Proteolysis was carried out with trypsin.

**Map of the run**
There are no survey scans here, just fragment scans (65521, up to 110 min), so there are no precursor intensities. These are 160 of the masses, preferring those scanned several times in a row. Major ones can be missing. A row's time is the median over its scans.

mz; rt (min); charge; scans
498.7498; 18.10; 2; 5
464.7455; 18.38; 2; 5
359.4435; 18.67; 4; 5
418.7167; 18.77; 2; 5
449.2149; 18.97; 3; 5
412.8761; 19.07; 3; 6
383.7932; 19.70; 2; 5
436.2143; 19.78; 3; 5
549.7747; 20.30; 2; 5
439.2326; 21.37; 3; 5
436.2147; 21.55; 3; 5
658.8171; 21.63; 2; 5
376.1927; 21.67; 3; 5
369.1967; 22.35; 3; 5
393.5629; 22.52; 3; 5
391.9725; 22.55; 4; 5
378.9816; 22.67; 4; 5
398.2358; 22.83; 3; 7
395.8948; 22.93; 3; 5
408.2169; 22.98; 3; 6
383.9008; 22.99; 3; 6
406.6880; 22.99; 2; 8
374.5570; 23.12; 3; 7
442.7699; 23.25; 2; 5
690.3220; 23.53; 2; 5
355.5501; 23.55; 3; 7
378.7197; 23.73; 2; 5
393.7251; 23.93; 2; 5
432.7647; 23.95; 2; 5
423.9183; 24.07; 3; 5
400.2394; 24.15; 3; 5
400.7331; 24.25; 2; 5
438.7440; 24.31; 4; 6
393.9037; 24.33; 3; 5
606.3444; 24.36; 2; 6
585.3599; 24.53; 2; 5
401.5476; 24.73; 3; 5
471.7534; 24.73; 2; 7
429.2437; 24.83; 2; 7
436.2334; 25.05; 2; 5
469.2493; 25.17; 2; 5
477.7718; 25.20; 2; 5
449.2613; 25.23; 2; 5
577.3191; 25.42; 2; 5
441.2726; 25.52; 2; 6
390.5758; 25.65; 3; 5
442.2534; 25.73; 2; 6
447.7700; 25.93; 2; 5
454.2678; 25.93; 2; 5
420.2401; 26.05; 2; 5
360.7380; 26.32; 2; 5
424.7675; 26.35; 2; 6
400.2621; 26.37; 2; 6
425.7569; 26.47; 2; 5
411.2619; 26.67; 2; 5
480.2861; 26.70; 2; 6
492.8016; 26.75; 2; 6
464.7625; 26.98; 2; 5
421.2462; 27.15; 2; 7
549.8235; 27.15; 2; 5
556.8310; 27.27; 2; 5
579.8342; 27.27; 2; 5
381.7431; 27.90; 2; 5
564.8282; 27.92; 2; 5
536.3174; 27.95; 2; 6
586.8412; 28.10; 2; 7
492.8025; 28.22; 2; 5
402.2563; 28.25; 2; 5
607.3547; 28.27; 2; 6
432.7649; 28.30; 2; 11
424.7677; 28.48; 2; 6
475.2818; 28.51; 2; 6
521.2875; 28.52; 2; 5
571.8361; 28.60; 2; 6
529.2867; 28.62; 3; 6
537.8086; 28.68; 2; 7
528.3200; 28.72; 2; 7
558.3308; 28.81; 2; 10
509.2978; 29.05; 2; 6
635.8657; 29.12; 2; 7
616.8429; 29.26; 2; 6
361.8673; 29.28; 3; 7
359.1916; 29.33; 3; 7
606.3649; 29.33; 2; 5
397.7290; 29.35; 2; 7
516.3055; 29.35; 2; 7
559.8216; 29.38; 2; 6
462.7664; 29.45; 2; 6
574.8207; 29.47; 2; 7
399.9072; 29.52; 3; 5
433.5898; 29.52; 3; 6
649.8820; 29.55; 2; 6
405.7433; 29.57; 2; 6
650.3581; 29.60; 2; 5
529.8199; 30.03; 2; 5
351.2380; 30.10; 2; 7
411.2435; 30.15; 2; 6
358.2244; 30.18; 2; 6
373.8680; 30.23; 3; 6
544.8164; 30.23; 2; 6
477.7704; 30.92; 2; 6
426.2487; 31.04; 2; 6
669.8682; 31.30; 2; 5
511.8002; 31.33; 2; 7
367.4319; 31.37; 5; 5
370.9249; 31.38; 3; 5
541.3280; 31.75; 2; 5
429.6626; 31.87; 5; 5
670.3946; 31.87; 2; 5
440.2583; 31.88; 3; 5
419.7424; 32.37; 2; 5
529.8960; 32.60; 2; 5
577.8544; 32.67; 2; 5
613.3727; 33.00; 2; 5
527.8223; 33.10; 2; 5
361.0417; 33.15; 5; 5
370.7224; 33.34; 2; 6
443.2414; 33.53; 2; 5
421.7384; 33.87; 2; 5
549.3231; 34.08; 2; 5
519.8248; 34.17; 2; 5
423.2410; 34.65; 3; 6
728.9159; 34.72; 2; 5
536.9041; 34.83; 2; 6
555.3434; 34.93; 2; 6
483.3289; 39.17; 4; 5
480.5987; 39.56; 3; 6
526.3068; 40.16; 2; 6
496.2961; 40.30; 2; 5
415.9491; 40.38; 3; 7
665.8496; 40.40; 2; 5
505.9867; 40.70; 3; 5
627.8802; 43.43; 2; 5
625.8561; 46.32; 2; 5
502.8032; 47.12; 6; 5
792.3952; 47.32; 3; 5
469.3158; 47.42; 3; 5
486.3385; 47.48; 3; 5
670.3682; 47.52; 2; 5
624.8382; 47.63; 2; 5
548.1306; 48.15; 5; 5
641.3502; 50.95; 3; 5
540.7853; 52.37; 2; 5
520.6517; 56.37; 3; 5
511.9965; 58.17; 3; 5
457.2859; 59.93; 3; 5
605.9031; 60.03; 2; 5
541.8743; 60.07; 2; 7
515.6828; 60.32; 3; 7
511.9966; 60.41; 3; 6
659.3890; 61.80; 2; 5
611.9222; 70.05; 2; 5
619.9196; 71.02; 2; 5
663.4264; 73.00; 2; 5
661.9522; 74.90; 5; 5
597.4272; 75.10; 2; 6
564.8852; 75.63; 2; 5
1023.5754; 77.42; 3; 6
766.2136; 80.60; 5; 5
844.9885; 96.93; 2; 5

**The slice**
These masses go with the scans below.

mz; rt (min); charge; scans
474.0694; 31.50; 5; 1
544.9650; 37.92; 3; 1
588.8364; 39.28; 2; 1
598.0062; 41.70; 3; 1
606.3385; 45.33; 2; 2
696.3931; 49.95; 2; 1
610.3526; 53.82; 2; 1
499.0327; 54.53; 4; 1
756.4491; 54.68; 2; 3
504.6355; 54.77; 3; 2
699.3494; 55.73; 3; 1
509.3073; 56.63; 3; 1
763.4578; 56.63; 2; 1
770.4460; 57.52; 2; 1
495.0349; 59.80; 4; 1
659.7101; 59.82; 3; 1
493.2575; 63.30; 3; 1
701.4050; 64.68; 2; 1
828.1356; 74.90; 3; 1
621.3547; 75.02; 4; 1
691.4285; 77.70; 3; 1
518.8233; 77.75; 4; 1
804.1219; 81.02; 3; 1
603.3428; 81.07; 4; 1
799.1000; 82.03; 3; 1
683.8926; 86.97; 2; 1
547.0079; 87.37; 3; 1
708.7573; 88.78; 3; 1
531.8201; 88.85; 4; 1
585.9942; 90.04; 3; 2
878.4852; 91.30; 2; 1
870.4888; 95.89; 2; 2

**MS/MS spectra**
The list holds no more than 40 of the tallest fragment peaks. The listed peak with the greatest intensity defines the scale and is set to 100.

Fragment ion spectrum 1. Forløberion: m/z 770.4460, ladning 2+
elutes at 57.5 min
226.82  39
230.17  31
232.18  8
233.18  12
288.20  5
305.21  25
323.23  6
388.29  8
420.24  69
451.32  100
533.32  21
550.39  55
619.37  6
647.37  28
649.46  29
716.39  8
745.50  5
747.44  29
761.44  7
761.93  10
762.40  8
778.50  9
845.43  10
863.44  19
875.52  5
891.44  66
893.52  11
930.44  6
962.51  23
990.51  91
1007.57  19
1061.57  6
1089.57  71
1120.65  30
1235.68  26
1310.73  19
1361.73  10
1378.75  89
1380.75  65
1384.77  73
Peak identities:
mz,ion
305.21,cleaved tag
420.24,b1
451.32,y1
533.32,b2
550.39,y2
619.37,a3
647.37,b3
649.46,y3
761.44,parent-H2O(2+)
761.93,parent-NH3(2+)
762.40,b4
778.50,y4
863.44,a5
875.52,y5-H2O
891.44,b5
893.52,y5
962.51,a6
990.51,b6
1007.57,y6
1061.57,a7
1089.57,b7
1120.65,y7
Suggested sequence: [+304.2071]-DLNS[+27.9949]EVVK[+304.2071]
Confidence: 90%
Close rivals: none

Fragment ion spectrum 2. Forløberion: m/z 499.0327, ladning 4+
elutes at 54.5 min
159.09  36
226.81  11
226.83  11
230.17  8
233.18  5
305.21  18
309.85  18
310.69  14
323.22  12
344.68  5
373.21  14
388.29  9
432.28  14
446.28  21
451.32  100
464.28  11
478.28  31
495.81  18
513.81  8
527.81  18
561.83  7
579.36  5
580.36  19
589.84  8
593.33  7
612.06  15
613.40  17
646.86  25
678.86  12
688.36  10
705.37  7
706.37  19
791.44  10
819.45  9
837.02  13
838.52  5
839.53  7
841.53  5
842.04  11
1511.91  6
Peak identities:
mz,ion
159.09,Imm-W
305.21,cleaved tag
310.69,y2-NH3(2+)
373.21,b3(2+)
451.32,y1
478.28,b5(2+)
527.81,b6(2+)
593.33,b7(2+)
678.86,b9(2+)
791.44,y4-NH3
Suggested sequence: [+304.2071]-M[+15.9949]RHPLVMGNWK[+304.2071]
Confidence: 99%
Close rivals: none

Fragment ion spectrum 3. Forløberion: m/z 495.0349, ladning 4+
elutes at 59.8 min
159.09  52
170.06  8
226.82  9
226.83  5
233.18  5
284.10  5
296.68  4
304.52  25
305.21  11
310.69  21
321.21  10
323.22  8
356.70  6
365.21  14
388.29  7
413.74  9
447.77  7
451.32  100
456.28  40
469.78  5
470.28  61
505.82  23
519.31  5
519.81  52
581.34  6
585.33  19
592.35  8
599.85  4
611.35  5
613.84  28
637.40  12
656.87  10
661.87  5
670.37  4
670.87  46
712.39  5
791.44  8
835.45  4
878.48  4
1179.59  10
Against scan 2, this peptide measures about 15.99 Da lighter. The peaks in common include that scan's y1. Shifted by that mass, divided by the ion's charge: scan 2's b3(2+) to 365.21, b5(2+) to 470.28, b6(2+) to 519.81, b7(2+) to 585.33, b9(2+) to 670.87.
Peak identities:
mz,ion
159.09,Imm-W
296.68,b2(2+)
305.21,cleaved tag
310.69,y2-NH3(2+)
356.70,b3-NH3(2+)
365.21,b3(2+)
413.74,b4(2+)
451.32,y1
470.28,b5(2+)
519.81,b6(2+)
585.33,b7(2+)
592.35,b2
613.84,b8(2+)
637.40,y2
670.87,b9(2+)
712.39,b3-NH3
791.44,y4-NH3
Suggested sequence: [+304.2071]-MRHPLVMGNWK[+304.2071]
Confidence: 99%
Close rivals: none

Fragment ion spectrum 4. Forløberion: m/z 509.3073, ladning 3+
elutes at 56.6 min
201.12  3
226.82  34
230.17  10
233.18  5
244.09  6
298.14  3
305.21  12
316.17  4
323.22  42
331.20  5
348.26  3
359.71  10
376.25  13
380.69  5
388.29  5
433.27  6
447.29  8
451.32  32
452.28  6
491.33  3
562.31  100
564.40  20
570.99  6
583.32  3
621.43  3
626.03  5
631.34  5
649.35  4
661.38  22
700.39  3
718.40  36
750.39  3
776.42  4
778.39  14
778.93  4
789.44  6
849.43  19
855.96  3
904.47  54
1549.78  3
Peak identities:
mz,ion
305.21,cleaved tag
433.27,b1
451.32,y1
562.31,b2
564.40,y2
631.34,b3-H2O
649.35,b3
750.39,a4
778.39,b4
849.43,b5
Suggested sequence: [+304.2071]-QESEALLK[+304.2071]
Confidence: 99%
Close rivals: none

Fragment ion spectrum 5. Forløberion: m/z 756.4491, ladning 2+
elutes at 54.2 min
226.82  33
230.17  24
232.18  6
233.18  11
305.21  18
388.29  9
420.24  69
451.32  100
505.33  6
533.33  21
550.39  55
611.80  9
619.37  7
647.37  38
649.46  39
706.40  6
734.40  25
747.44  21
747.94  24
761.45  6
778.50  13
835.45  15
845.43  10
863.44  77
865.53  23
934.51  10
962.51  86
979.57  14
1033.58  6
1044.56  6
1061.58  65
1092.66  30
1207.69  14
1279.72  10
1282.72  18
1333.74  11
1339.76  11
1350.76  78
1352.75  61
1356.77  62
Compared with scan 1, this peptide measures about 27.99 Da lighter. Shared peaks include scan 1's b1, b2, b3, y1, y2, y3 and y4. Moved by the same mass: scan 1's b4 to 734.40, b5 to 863.44, b6 to 962.51, b7 to 1061.58, y5 to 865.53.
Peak identities:
mz,ion
305.21,cleaved tag
420.24,b1
451.32,y1
505.33,a2
533.33,b2
550.39,y2
619.37,a3
647.37,b3
649.46,y3
706.40,a4
734.40,b4
747.44,parent-H2O(2+)
747.94,parent-NH3(2+)
778.50,y4
835.45,a5
845.43,b5-H2O
863.44,b5
865.53,y5
934.51,a6
962.51,b6
979.57,y6
1033.58,a7
1044.56,b7-NH3
1061.58,b7
1092.66,y7
Suggested sequence: [+304.2071]-DLNSEVVK[+304.2071]
Confidence: 99%
Close rivals: none

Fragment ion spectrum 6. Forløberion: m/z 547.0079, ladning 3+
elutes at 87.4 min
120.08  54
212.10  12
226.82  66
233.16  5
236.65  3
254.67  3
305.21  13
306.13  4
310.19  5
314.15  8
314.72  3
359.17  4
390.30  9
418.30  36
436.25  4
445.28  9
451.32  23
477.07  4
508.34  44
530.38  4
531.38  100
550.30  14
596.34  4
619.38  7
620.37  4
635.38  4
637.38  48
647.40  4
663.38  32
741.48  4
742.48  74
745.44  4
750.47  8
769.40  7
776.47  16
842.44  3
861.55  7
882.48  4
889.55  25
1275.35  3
Peak identities:
mz,ion
120.08,Imm-F
212.10,internal-PN
254.67,y2(2+)
305.21,cleaved tag
310.19,y3-H2O(2+)
359.17,internal-PNF
390.30,a1
418.30,b1
451.32,y1
508.34,y2
531.38,b2
619.38,y3-H2O
637.38,y3
742.48,b4
750.47,y4
861.55,a5
889.55,b5
Suggested sequence: [+304.2071]-LLPNFLEGK[+304.2071]
Confidence: 99%
Close rivals: none

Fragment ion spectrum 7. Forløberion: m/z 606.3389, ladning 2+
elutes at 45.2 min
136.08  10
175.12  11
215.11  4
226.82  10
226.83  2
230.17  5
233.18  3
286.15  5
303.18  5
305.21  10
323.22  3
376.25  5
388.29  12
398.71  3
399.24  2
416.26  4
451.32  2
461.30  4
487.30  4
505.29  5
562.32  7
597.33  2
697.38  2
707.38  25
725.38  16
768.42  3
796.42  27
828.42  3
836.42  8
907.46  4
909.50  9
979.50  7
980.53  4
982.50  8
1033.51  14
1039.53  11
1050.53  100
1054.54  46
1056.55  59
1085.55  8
Peak identities:
mz,ion
136.08,Imm-Y
175.12,y1
215.11,y2-NH3
286.15,y3-NH3
303.18,y3
305.21,cleaved tag
376.25,b1
399.24,y4-NH3
416.26,y4
487.30,y5
505.29,b2
562.32,b3
597.33,parent-H2O(2+)
697.38,a4
707.38,y7
725.38,b4
768.42,a5
796.42,b5
836.42,y8
909.50,b6
980.53,b7
Suggested sequence: [+304.2071]-AEGYALAGR
Confidence: 99%
Close rivals: none

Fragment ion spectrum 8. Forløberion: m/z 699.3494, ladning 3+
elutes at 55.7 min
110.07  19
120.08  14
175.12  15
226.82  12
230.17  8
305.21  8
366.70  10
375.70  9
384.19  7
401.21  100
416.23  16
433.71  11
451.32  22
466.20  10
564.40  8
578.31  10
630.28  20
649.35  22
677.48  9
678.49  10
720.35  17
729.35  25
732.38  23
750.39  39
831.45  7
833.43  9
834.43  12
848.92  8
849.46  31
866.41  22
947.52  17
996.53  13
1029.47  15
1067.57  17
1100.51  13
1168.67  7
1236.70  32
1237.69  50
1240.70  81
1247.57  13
Peak identities:
mz,ion
110.07,Imm-H
120.08,Imm-F
175.12,y1
305.21,cleaved tag
384.19,y3-NH3
401.21,y3
433.71,y7(2+)
466.20,internal-HVND
578.31,b3
630.28,y5
649.35,b4
729.35,y6
732.38,b5-H2O
750.39,b5
831.45,b6-H2O
849.46,b6
866.41,y7
996.53,b7
1029.47,y8
1067.57,b8
1100.51,y9
1247.57,y10
Suggested sequence: [+304.2071]-ESGATVFAYHVNDPER
Confidence: 99%
Close rivals: none

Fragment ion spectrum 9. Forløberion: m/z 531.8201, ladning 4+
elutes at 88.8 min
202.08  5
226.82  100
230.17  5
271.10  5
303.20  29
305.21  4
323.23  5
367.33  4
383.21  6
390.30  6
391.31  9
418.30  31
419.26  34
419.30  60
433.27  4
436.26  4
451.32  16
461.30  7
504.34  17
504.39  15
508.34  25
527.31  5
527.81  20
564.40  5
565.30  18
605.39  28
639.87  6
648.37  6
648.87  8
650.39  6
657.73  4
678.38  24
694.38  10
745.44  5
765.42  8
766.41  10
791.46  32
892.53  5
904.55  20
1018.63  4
Peak identities:
mz,ion
303.20,y3(2+)
305.21,cleaved tag
436.26,b1
451.32,y1
508.34,y2
527.31,parent-H2O(4+)
565.30,b2
605.39,y3
650.39,a3
678.38,b3
791.46,b4
904.55,b5
Suggested sequence: [+304.2071]-MELLLLSNSTLPGK[+304.2071]
Confidence: 99%
Close rivals: none

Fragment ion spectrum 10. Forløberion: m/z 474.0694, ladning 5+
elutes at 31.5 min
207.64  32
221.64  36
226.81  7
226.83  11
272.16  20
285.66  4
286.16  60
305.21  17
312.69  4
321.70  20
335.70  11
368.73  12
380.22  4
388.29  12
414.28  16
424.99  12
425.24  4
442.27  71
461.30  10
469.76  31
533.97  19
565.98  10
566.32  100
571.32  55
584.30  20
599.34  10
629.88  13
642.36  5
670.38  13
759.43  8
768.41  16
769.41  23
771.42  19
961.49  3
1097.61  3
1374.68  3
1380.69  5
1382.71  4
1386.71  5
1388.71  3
Peak identities:
mz,ion
221.64,b1(2+)
286.16,b2(2+)
305.21,cleaved tag
335.70,b3(2+)
368.73,y3(2+)
414.28,a1
442.27,b1
469.76,y5(2+)
533.97,y8(3+)
566.32,y9(3+)
571.32,b2
584.30,y7(2+)
599.34,y10(3+)
642.36,y11(3+)
670.38,b3
759.43,internal-PK[+304.2071]ND
961.49,internal-PK[+304.2071]NDSD
Suggested sequence: [+304.2071]-HEVPK[+304.2071]NDSDK[+304.2071]ER
Confidence: 85%
Close rivals: none

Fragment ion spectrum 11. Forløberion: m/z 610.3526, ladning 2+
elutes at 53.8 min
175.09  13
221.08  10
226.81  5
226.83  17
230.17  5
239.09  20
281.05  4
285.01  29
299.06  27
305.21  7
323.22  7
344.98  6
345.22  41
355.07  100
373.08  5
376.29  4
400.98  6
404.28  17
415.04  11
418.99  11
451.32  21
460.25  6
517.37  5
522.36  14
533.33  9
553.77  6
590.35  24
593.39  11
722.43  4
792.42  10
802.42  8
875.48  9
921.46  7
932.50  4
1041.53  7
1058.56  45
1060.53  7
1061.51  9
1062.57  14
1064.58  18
Peak identities:
mz,ion
305.21,cleaved tag
345.22,y3
376.29,a1
404.28,b1
460.25,y4
517.37,b2
875.48,b5
932.50,b6
Suggested sequence: [+304.2071]-VLNEDGLR
Confidence: 90%
Close rivals: none

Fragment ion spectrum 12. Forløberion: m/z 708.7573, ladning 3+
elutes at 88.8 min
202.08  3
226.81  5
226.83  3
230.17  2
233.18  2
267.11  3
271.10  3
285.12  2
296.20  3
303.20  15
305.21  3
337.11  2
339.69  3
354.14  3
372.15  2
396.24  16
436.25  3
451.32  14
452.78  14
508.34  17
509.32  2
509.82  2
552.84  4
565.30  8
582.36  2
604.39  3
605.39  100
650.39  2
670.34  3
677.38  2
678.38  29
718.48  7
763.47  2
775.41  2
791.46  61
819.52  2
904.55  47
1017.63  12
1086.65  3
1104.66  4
The same neutral mass as scan 9, at another charge and at about the same time. Recurring here: scan 9's b2, b3, b4, b5, y1, y2, y3 and y3(2+).
Peak identities:
mz,ion
202.08,internal-SN
303.20,y3(2+)
305.21,cleaved tag
436.25,b1
451.32,y1
508.34,y2
565.30,b2
605.39,y3
650.39,a3
678.38,b3
718.48,y4
763.47,a4
791.46,b4
819.52,y5
904.55,b5
1017.63,b6
1086.65,b7-H2O
1104.66,b7
Suggested sequence: [+304.2071]-MELLLLSNSTLPGK[+304.2071]
Confidence: 99%
Close rivals: none

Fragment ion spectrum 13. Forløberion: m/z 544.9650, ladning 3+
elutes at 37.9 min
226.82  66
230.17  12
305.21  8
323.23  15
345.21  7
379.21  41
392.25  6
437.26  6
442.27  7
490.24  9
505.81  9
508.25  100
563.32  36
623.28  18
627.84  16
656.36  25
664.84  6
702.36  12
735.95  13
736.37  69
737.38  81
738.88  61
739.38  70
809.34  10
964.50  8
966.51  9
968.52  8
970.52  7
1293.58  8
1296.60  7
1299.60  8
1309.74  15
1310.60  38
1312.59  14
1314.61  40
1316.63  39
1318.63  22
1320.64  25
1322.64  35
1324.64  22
Peak identities:
mz,ion
305.21,cleaved tag
379.21,y3
392.25,b1
490.24,y4-H2O
505.81,b4(2+)
508.25,y4
563.32,b5(2+)
623.28,y5
627.84,b6(2+)
656.36,b7(2+)
809.34,y7
Suggested sequence: [+304.2071]-SK[+304.2071]GEDEGFR
Confidence: 99%
Close rivals: none

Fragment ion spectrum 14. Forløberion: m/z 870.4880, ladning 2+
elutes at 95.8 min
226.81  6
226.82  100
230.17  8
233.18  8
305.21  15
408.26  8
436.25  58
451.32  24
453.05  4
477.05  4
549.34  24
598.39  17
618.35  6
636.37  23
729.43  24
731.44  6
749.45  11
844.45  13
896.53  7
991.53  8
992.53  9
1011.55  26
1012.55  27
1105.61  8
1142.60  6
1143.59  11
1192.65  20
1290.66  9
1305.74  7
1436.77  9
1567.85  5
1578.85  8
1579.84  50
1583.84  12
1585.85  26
Peak identities:
mz,ion
305.21,cleaved tag
408.26,a1
436.25,b1
451.32,y1
549.34,b2
598.39,y2
618.35,b3-H2O
636.37,b3
729.43,y3
731.44,b4-H2O
749.45,b4
844.45,y4
896.53,b5
991.53,y5
992.53,y5 M+1
1011.55,b6
1012.55,b6 M+1
1142.60,b7
Suggested sequence: [+304.2071]-MISLFDMFK[+304.2071]
Confidence: 99%
Close rivals: none

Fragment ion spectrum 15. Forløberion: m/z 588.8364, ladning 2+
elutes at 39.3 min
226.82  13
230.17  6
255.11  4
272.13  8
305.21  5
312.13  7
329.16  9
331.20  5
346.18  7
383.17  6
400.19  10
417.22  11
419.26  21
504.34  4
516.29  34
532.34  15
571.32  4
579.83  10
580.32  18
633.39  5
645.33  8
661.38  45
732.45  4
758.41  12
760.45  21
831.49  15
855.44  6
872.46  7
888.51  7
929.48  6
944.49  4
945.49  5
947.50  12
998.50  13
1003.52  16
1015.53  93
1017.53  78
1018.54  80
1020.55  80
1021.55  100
Peak identities:
mz,ion
272.13,y2-NH3
305.21,cleaved tag
329.16,y3-NH3
346.18,y3
400.19,y4-NH3
417.22,y4
419.26,b1
504.34,a2
516.29,y5
532.34,b2
579.83,parent-H2O(2+)
580.32,parent-NH3(2+)
633.39,a3
645.33,y6
661.38,b3
732.45,a4
758.41,y7
760.45,b4
831.49,b5
888.51,b6
Suggested sequence: [+304.2071]-NIEVAGNR
Confidence: 99%
Close rivals: none

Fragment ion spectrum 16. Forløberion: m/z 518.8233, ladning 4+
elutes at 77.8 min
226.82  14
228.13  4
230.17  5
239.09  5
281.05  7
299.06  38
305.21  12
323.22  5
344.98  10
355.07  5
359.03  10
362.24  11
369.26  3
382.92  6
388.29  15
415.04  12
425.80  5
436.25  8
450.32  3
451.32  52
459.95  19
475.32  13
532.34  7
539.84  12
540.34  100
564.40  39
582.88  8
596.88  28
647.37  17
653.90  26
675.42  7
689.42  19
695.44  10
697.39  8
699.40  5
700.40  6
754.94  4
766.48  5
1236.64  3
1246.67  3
Peak identities:
mz,ion
228.13,internal-IN
305.21,cleaved tag
362.24,b1
451.32,y1
475.32,b2
532.34,b3
540.34,b5(2+)
564.40,y2
596.88,b6(2+)
647.37,b4
653.90,b7(2+)
689.42,b8(2+)
695.44,y3
754.94,b9(2+)
766.48,y4
Suggested sequence: [+304.2071]-GIGDK[+304.2071]INAMLK[+304.2071]
Confidence: 99%
Close rivals: none

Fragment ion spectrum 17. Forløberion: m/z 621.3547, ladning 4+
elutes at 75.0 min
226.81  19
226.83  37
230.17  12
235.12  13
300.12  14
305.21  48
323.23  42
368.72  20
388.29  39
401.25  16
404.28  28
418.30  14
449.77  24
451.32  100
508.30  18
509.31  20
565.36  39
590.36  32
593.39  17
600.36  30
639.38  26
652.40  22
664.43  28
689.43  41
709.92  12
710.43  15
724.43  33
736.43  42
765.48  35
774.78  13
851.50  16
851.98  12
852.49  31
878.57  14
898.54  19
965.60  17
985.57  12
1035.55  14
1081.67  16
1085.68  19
Peak identities:
mz,ion
300.12,internal-PSD
305.21,cleaved tag
368.72,y4(2+)
404.28,b1
451.32,y1
590.36,b2
639.38,y3
689.43,b3
724.43,b6(2+)
736.43,y4
852.49,b4
1035.55,y7
Suggested sequence: [+304.2071]-VWVYYK[+304.2071]PSDPGMK[+304.2071]
Confidence: 99%
Close rivals: none
Further peaks fit a co-eluting peptide: [+304.2071]-FTVLISPHVNK[+304.2071] (3+, m/z 621.72): y2 565.36, b3 652.40, y3 664.43, b4 765.48, b5 878.57, y5 898.54, b6 965.60, y6 985.57

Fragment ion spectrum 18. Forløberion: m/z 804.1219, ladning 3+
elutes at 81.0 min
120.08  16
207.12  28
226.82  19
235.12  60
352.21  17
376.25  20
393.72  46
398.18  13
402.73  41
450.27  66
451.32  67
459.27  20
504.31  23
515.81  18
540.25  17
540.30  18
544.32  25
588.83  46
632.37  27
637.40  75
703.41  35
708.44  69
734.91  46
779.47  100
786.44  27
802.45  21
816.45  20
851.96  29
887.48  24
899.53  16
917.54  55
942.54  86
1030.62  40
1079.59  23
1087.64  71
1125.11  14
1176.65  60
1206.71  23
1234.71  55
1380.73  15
Peak identities:
mz,ion
120.08,Imm-F
207.12,internal-PH-CO
235.12,internal-PH
376.25,b1
398.18,internal-PHY
451.32,y1
504.31,b2
540.25,internal-PHYAA
540.30,y6(2+)
588.83,y7(2+)
632.37,b3
637.40,y2
703.41,b4
708.44,y3
734.91,b11(2+)
779.47,y4
786.44,b5-H2O
816.45,b12(2+)
851.96,b13(2+)
887.48,b14(2+)
899.53,b6-H2O
917.54,b6
942.54,y5
1030.62,b7
1079.59,y6
1087.64,b8
1176.65,y7
1206.71,a9
1234.71,b9
1380.73,y9
Suggested sequence: [+304.2071]-AQQATLLGFPHYAAWK[+304.2071]
Confidence: 99%
Close rivals: none

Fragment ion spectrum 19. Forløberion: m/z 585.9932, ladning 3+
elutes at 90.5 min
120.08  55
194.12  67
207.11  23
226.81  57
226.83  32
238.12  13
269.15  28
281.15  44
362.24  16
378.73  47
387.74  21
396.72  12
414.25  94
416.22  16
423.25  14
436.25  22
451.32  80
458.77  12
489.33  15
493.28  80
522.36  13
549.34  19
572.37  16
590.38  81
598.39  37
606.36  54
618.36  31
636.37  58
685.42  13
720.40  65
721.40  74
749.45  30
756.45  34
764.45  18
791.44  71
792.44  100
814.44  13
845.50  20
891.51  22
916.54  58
Compared with scan 14, the neutral mass is about 16.00 Da heavier. Recurring here: scan 14's b1, b2, b3, b4, y1 and y2.
Peak identities:
mz,ion
120.08,Imm-F
436.25,b1
451.32,y1
549.34,b2
598.39,y2
618.36,b3-H2O
636.37,b3
749.45,b4
Suggested sequence: [+304.2071]-MISLFDM[+15.9949]FK[+304.2071]
Confidence: 99%
Close rivals: none

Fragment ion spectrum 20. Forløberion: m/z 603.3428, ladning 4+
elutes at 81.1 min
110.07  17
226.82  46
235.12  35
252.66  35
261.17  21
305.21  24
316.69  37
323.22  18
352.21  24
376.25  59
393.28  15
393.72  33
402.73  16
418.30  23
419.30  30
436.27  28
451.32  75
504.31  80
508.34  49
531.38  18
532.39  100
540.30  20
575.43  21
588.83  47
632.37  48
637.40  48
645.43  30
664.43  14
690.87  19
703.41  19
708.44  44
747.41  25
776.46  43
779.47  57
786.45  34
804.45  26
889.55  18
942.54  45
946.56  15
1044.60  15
The same neutral mass as scan 18, in a different charge state and at about the same time. The peaks in common include scan 18's b4, y1, y2, y3, y4, y5, y6(2+) and y7(2+).
Peak identities:
mz,ion
110.07,Imm-H
235.12,internal-PH
305.21,cleaved tag
376.25,b1
451.32,y1
504.31,b2
540.30,y6(2+)
588.83,y7(2+)
632.37,b3
637.40,y2
690.87,y9(2+)
703.41,b4
708.44,y3
747.41,y10(2+)
779.47,y4
786.45,b5-H2O
804.45,b5
942.54,y5
Suggested sequence: [+304.2071]-AQQATLLGFPHYAAWK[+304.2071]
Confidence: 99%
Close rivals: none
Further peaks fit a co-eluting peptide: [+304.2071]-NILMIGPTGVGK[+304.2071] (3+, m/z 603.37): y2 508.34, b3 645.43, y4 664.43, b4 776.46, b5 889.55

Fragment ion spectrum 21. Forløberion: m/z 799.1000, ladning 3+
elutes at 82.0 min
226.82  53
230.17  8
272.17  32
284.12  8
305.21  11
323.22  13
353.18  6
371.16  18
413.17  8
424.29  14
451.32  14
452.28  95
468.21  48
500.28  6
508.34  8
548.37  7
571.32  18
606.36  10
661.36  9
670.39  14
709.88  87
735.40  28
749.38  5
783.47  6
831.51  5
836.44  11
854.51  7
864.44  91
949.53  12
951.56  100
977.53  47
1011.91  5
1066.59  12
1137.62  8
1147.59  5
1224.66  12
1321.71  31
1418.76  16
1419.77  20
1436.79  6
Peak identities:
mz,ion
272.17,y2
284.12,internal-PGE
305.21,cleaved tag
353.18,internal-PPSA
371.16,internal-PSAD
413.17,internal-PGEE
424.29,a1
452.28,b1
468.21,internal-PPSAD
500.28,y4
571.32,y5
606.36,b3
661.36,y13(2+)
670.39,y6
709.88,y14(2+)
735.40,b4
783.47,y7
836.44,a5
854.51,y8
864.44,b5
949.53,a6
951.56,y9
977.53,b6
1066.59,y10
1137.62,y11
1224.66,y12
1321.71,y13
1418.76,y14
1419.77,y14 M+1
Suggested sequence: [+304.2071]-FPGEELPPSADPALVAVEPR
Confidence: 99%
Close rivals: none

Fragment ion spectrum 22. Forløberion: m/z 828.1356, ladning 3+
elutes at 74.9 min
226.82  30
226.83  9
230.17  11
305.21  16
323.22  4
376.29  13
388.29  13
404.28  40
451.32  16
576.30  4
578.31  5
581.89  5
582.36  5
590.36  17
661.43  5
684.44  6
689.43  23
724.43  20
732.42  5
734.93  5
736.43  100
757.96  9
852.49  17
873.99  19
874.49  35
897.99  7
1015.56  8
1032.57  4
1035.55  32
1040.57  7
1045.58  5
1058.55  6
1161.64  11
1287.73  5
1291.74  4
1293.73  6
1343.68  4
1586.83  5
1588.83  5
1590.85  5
The same neutral mass as scan 17, in a different charge state and at about the same time. Recurring here: scan 17's b1, b2, b3, b4, b6(2+), y1, y4 and y7.
Peak identities:
mz,ion
305.21,cleaved tag
376.29,a1
404.28,b1
451.32,y1
582.36,y2
590.36,b2
661.43,a3
689.43,b3
724.43,b6(2+)
732.42,internal-K[+304.2071]PSD
736.43,y4
852.49,b4
873.99,b9(2+)
874.49,b9(2+) M+1
1015.56,b5
1035.55,y7
Suggested sequence: [+304.2071]-VWVYYK[+304.2071]PSDPGMK[+304.2071]
Confidence: 99%
Close rivals: none

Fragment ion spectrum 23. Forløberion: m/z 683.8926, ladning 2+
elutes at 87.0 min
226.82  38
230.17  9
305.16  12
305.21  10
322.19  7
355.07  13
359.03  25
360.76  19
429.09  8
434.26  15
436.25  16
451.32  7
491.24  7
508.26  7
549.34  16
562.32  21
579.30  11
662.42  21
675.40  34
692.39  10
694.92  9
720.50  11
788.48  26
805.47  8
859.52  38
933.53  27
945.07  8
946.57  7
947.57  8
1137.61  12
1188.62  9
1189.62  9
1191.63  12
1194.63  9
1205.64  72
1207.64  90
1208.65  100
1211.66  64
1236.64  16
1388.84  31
Peak identities:
mz,ion
305.16,y2-NH3
305.21,cleaved tag
322.19,y2
434.26,b1
491.24,y3-NH3
508.26,y3
562.32,b2
579.30,y4
675.40,b3
692.39,y5
788.48,b4
805.47,y6
859.52,b5
933.53,y7
Suggested sequence: [+304.2071]-EQILAWFR
Confidence: 99%
Close rivals: none

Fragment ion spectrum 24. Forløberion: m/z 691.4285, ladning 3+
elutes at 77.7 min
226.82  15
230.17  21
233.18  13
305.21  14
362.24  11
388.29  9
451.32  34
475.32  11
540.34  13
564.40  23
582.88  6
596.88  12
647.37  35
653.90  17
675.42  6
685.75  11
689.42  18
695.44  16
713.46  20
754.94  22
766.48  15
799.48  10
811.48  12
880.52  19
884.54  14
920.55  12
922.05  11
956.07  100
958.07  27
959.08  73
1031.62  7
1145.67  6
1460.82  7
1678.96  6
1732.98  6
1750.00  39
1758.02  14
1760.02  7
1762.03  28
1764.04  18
Same neutral mass as scan 16, at another charge and at about the same time. The peaks in common include scan 16's b6(2+), b7(2+), b8(2+), b9(2+), y1, y2, y3 and y4.
Peak identities:
mz,ion
305.21,cleaved tag
362.24,b1
451.32,y1
475.32,b2
540.34,b5(2+)
564.40,y2
596.88,b6(2+)
647.37,b4
653.90,b7(2+)
685.75,parent-NH3(3+)
689.42,b8(2+)
695.44,y3
713.46,y7(2+)
754.94,b9(2+)
766.48,y4
799.48,y9(2+)
811.48,b10(2+)
880.52,y5
Suggested sequence: [+304.2071]-GIGDK[+304.2071]INAMLK[+304.2071]
Confidence: 99%
Close rivals: none

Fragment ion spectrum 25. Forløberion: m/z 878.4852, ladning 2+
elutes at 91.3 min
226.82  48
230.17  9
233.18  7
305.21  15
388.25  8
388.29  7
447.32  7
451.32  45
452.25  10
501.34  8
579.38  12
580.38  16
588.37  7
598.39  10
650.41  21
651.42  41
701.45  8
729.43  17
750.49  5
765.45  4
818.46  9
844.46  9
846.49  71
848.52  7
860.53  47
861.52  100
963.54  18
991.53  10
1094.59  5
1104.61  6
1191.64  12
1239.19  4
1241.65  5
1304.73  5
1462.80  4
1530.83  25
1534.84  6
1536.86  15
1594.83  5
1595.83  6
Relative to scan 14, the neutral mass is about 15.99 Da heavier. Recurring here: that scan's y1, y2, y3, y4 and y5. Shifted by that mass: scan 14's b1 to 452.25, b4 to 765.45.
Peak identities:
mz,ion
305.21,cleaved tag
451.32,y1
452.25,b1
501.34,b2-CH4SO
580.38,y2-H2O
588.37,b3-CH4SO
598.39,y2
701.45,b4-CH4SO
729.43,y3
765.45,b4
844.46,y4
846.49,parent-CH4SO(2+)
848.52,b5-CH4SO
963.54,b6-CH4SO
991.53,y5
1094.59,b7-CH4SO
1104.61,y6
1191.64,y7
1241.65,b8-CH4SO
1304.73,y8
Suggested sequence: [+304.2071]-M[+15.9949]ISLFDMFK[+304.2071]
Confidence: 99%
Close rivals: none

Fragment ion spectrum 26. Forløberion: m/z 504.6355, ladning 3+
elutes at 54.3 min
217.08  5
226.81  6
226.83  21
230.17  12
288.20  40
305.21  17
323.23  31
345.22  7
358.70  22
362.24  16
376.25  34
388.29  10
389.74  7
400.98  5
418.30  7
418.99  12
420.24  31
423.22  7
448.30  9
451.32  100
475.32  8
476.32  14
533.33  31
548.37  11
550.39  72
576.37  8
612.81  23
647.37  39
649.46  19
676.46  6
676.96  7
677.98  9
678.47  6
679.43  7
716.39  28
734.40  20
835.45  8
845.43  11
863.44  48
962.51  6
The same neutral mass as scan 5, at another charge and at about the same time. The peaks in common include scan 5's b2, b3, b4, b5, b6, y1, y2 and y3.
Peak identities:
mz,ion
217.08,internal-SE
305.21,cleaved tag
420.24,b1
451.32,y1
533.33,b2
550.39,y2
647.37,b3
649.46,y3
716.39,b4-H2O
734.40,b4
835.45,a5
845.43,b5-H2O
863.44,b5
962.51,b6
Suggested sequence: [+304.2071]-DLNSEVVK[+304.2071]
Confidence: 99%
Close rivals: none

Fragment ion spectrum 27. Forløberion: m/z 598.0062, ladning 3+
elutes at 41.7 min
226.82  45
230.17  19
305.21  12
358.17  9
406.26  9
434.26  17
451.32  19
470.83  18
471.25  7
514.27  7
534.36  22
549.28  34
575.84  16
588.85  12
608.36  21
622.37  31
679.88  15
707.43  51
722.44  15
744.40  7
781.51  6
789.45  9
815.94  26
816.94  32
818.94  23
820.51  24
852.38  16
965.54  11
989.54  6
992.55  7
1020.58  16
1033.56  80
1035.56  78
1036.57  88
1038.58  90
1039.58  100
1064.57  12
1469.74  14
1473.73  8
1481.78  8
Peak identities:
mz,ion
305.21,cleaved tag
406.26,a1
434.26,b1
451.32,y1
470.83,y3(2+)
549.28,b2
622.37,y6(2+)
679.88,y7(2+)
852.38,b5
Suggested sequence: [+304.2071]-EN[+0.9840]GMDGK[+304.2071]K[+304.2071]
Confidence: 95%
Close rivals: none

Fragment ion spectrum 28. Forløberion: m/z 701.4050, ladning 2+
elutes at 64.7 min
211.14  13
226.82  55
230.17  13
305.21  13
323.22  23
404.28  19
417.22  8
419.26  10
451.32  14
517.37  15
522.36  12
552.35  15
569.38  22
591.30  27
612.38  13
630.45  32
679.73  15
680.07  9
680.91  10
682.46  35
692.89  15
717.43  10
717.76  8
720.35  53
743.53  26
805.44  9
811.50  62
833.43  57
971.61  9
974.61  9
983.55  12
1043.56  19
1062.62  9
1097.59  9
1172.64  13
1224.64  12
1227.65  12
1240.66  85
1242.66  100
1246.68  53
Peak identities:
mz,ion
305.21,cleaved tag
419.26,b1
552.35,y5-NH3
569.38,y5
591.30,b3
682.46,y6
692.89,parent-NH3(2+)
720.35,b4
805.44,a5
811.50,y7
833.43,b5
983.55,y9
1043.56,b7
Suggested sequence: [+304.2071]-NGDEIPLIAR
Confidence: 99%
Close rivals: none

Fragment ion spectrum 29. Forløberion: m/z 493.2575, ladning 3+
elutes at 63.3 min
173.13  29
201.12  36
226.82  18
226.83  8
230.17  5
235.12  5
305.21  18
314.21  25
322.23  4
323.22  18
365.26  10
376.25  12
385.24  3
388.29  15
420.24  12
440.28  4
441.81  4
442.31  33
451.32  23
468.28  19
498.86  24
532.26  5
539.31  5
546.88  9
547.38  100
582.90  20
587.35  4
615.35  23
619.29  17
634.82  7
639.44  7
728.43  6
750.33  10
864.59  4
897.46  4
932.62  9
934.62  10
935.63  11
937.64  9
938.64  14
Peak identities:
mz,ion
305.21,cleaved tag
440.28,a1
468.28,b1
532.26,y4
587.35,a2
615.35,b2
619.29,y5
728.43,b3
750.33,y6
Suggested sequence: [+304.2071]-YFLMSGHYR
Confidence: 90%
Close rivals: none

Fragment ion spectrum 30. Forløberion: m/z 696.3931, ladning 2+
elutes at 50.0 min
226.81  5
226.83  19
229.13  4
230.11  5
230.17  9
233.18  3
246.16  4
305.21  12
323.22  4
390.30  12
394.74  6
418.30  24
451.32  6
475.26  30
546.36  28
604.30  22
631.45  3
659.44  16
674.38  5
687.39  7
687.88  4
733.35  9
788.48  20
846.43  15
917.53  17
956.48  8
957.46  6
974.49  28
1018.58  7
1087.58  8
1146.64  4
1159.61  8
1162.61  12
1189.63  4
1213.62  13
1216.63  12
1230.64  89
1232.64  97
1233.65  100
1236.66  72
Peak identities:
mz,ion
229.13,y2-NH3
246.16,y2
305.21,cleaved tag
390.30,a1
418.30,b1
475.26,y4
546.36,b2
604.30,y5
631.45,a3
659.44,b3
687.39,parent-H2O(2+)
687.88,parent-NH3(2+)
733.35,y6
788.48,b4
846.43,y7
917.53,b5
956.48,y8-H2O
957.46,y8-NH3
974.49,y8
1018.58,b6
1146.64,b7
Suggested sequence: [+304.2071]-LQIEETQAR
Confidence: 99%
Close rivals: none

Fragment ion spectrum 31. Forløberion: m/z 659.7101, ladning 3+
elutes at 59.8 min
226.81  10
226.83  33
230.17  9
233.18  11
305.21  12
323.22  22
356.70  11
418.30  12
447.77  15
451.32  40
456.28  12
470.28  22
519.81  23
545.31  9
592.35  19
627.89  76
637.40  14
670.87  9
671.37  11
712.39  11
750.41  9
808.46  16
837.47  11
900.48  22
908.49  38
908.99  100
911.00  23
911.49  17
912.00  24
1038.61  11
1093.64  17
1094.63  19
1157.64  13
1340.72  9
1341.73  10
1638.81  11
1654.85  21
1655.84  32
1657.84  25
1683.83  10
Same neutral mass as scan 3, in a different charge state and at about the same time. Shared peaks include that scan's b2, b5(2+), b6(2+), b9(2+), y1 and y2.
Peak identities:
mz,ion
305.21,cleaved tag
356.70,b3-NH3(2+)
451.32,y1
470.28,b5(2+)
519.81,b6(2+)
592.35,b2
637.40,y2
670.87,b9(2+)
671.37,b9(2+) M+1
712.39,b3-NH3
808.46,y4
1038.61,b6
1340.72,b9
1341.73,b9 M+1
Suggested sequence: [+304.2071]-MRHPLVMGNWK[+304.2071]
Confidence: 99%
Close rivals: none

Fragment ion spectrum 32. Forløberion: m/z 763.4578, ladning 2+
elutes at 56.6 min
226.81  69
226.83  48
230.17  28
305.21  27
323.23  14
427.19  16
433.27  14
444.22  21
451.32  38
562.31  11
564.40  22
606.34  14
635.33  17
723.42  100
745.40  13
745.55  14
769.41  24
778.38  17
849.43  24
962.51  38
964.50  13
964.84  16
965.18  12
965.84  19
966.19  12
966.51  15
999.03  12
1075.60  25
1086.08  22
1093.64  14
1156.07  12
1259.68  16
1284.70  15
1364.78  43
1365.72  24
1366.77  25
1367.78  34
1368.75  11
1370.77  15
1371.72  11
The same neutral mass as scan 4, at another charge and at about the same time. Recurring here: that scan's b1, b2, b4, b5, y1 and y2.
Peak identities:
mz,ion
305.21,cleaved tag
433.27,b1
451.32,y1
562.31,b2
564.40,y2
778.38,b4
849.43,b5
962.51,b6
1075.60,b7
1093.64,y7
Suggested sequence: [+304.2071]-QESEALLK[+304.2071]
Confidence: 99%
Close rivals: none

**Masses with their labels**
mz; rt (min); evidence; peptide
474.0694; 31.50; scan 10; [+304.2071]-HEVPK[+304.2071]NDSDK[+304.2071]ER
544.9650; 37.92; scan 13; [+304.2071]-SK[+304.2071]GEDEGFR
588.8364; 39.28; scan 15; [+304.2071]-NIEVAGNR
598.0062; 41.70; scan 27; [+304.2071]-EN[+0.9840]GMDGK[+304.2071]K[+304.2071]
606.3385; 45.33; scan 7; [+304.2071]-AEGYALAGR
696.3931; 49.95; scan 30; [+304.2071]-LQIEETQAR
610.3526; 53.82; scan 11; [+304.2071]-VLNEDGLR
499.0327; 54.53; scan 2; [+304.2071]-M[+15.9949]RHPLVMGNWK[+304.2071]
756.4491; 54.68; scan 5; [+304.2071]-DLNSEVVK[+304.2071]
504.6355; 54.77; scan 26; [+304.2071]-DLNSEVVK[+304.2071]
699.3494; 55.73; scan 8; [+304.2071]-ESGATVFAYHVNDPER
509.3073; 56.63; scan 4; [+304.2071]-QESEALLK[+304.2071]
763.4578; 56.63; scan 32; [+304.2071]-QESEALLK[+304.2071]
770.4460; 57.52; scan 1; [+304.2071]-DLNS[+27.9949]EVVK[+304.2071]
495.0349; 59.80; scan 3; [+304.2071]-MRHPLVMGNWK[+304.2071]
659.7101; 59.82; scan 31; [+304.2071]-MRHPLVMGNWK[+304.2071]
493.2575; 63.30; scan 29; [+304.2071]-YFLMSGHYR
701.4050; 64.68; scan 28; [+304.2071]-NGDEIPLIAR
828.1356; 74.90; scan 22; [+304.2071]-VWVYYK[+304.2071]PSDPGMK[+304.2071]
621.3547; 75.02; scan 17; [+304.2071]-VWVYYK[+304.2071]PSDPGMK[+304.2071]
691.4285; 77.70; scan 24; [+304.2071]-GIGDK[+304.2071]INAMLK[+304.2071]
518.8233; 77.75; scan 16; [+304.2071]-GIGDK[+304.2071]INAMLK[+304.2071]
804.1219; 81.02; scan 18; [+304.2071]-AQQATLLGFPHYAAWK[+304.2071]
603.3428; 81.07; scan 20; [+304.2071]-AQQATLLGFPHYAAWK[+304.2071]
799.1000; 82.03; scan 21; [+304.2071]-FPGEELPPSADPALVAVEPR
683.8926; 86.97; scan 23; [+304.2071]-EQILAWFR
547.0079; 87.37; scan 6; [+304.2071]-LLPNFLEGK[+304.2071]
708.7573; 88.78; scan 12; [+304.2071]-MELLLLSNSTLPGK[+304.2071]
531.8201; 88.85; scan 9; [+304.2071]-MELLLLSNSTLPGK[+304.2071]
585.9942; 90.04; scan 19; [+304.2071]-MISLFDM[+15.9949]FK[+304.2071]
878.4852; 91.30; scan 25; [+304.2071]-M[+15.9949]ISLFDMFK[+304.2071]
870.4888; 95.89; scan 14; [+304.2071]-MISLFDMFK[+304.2071]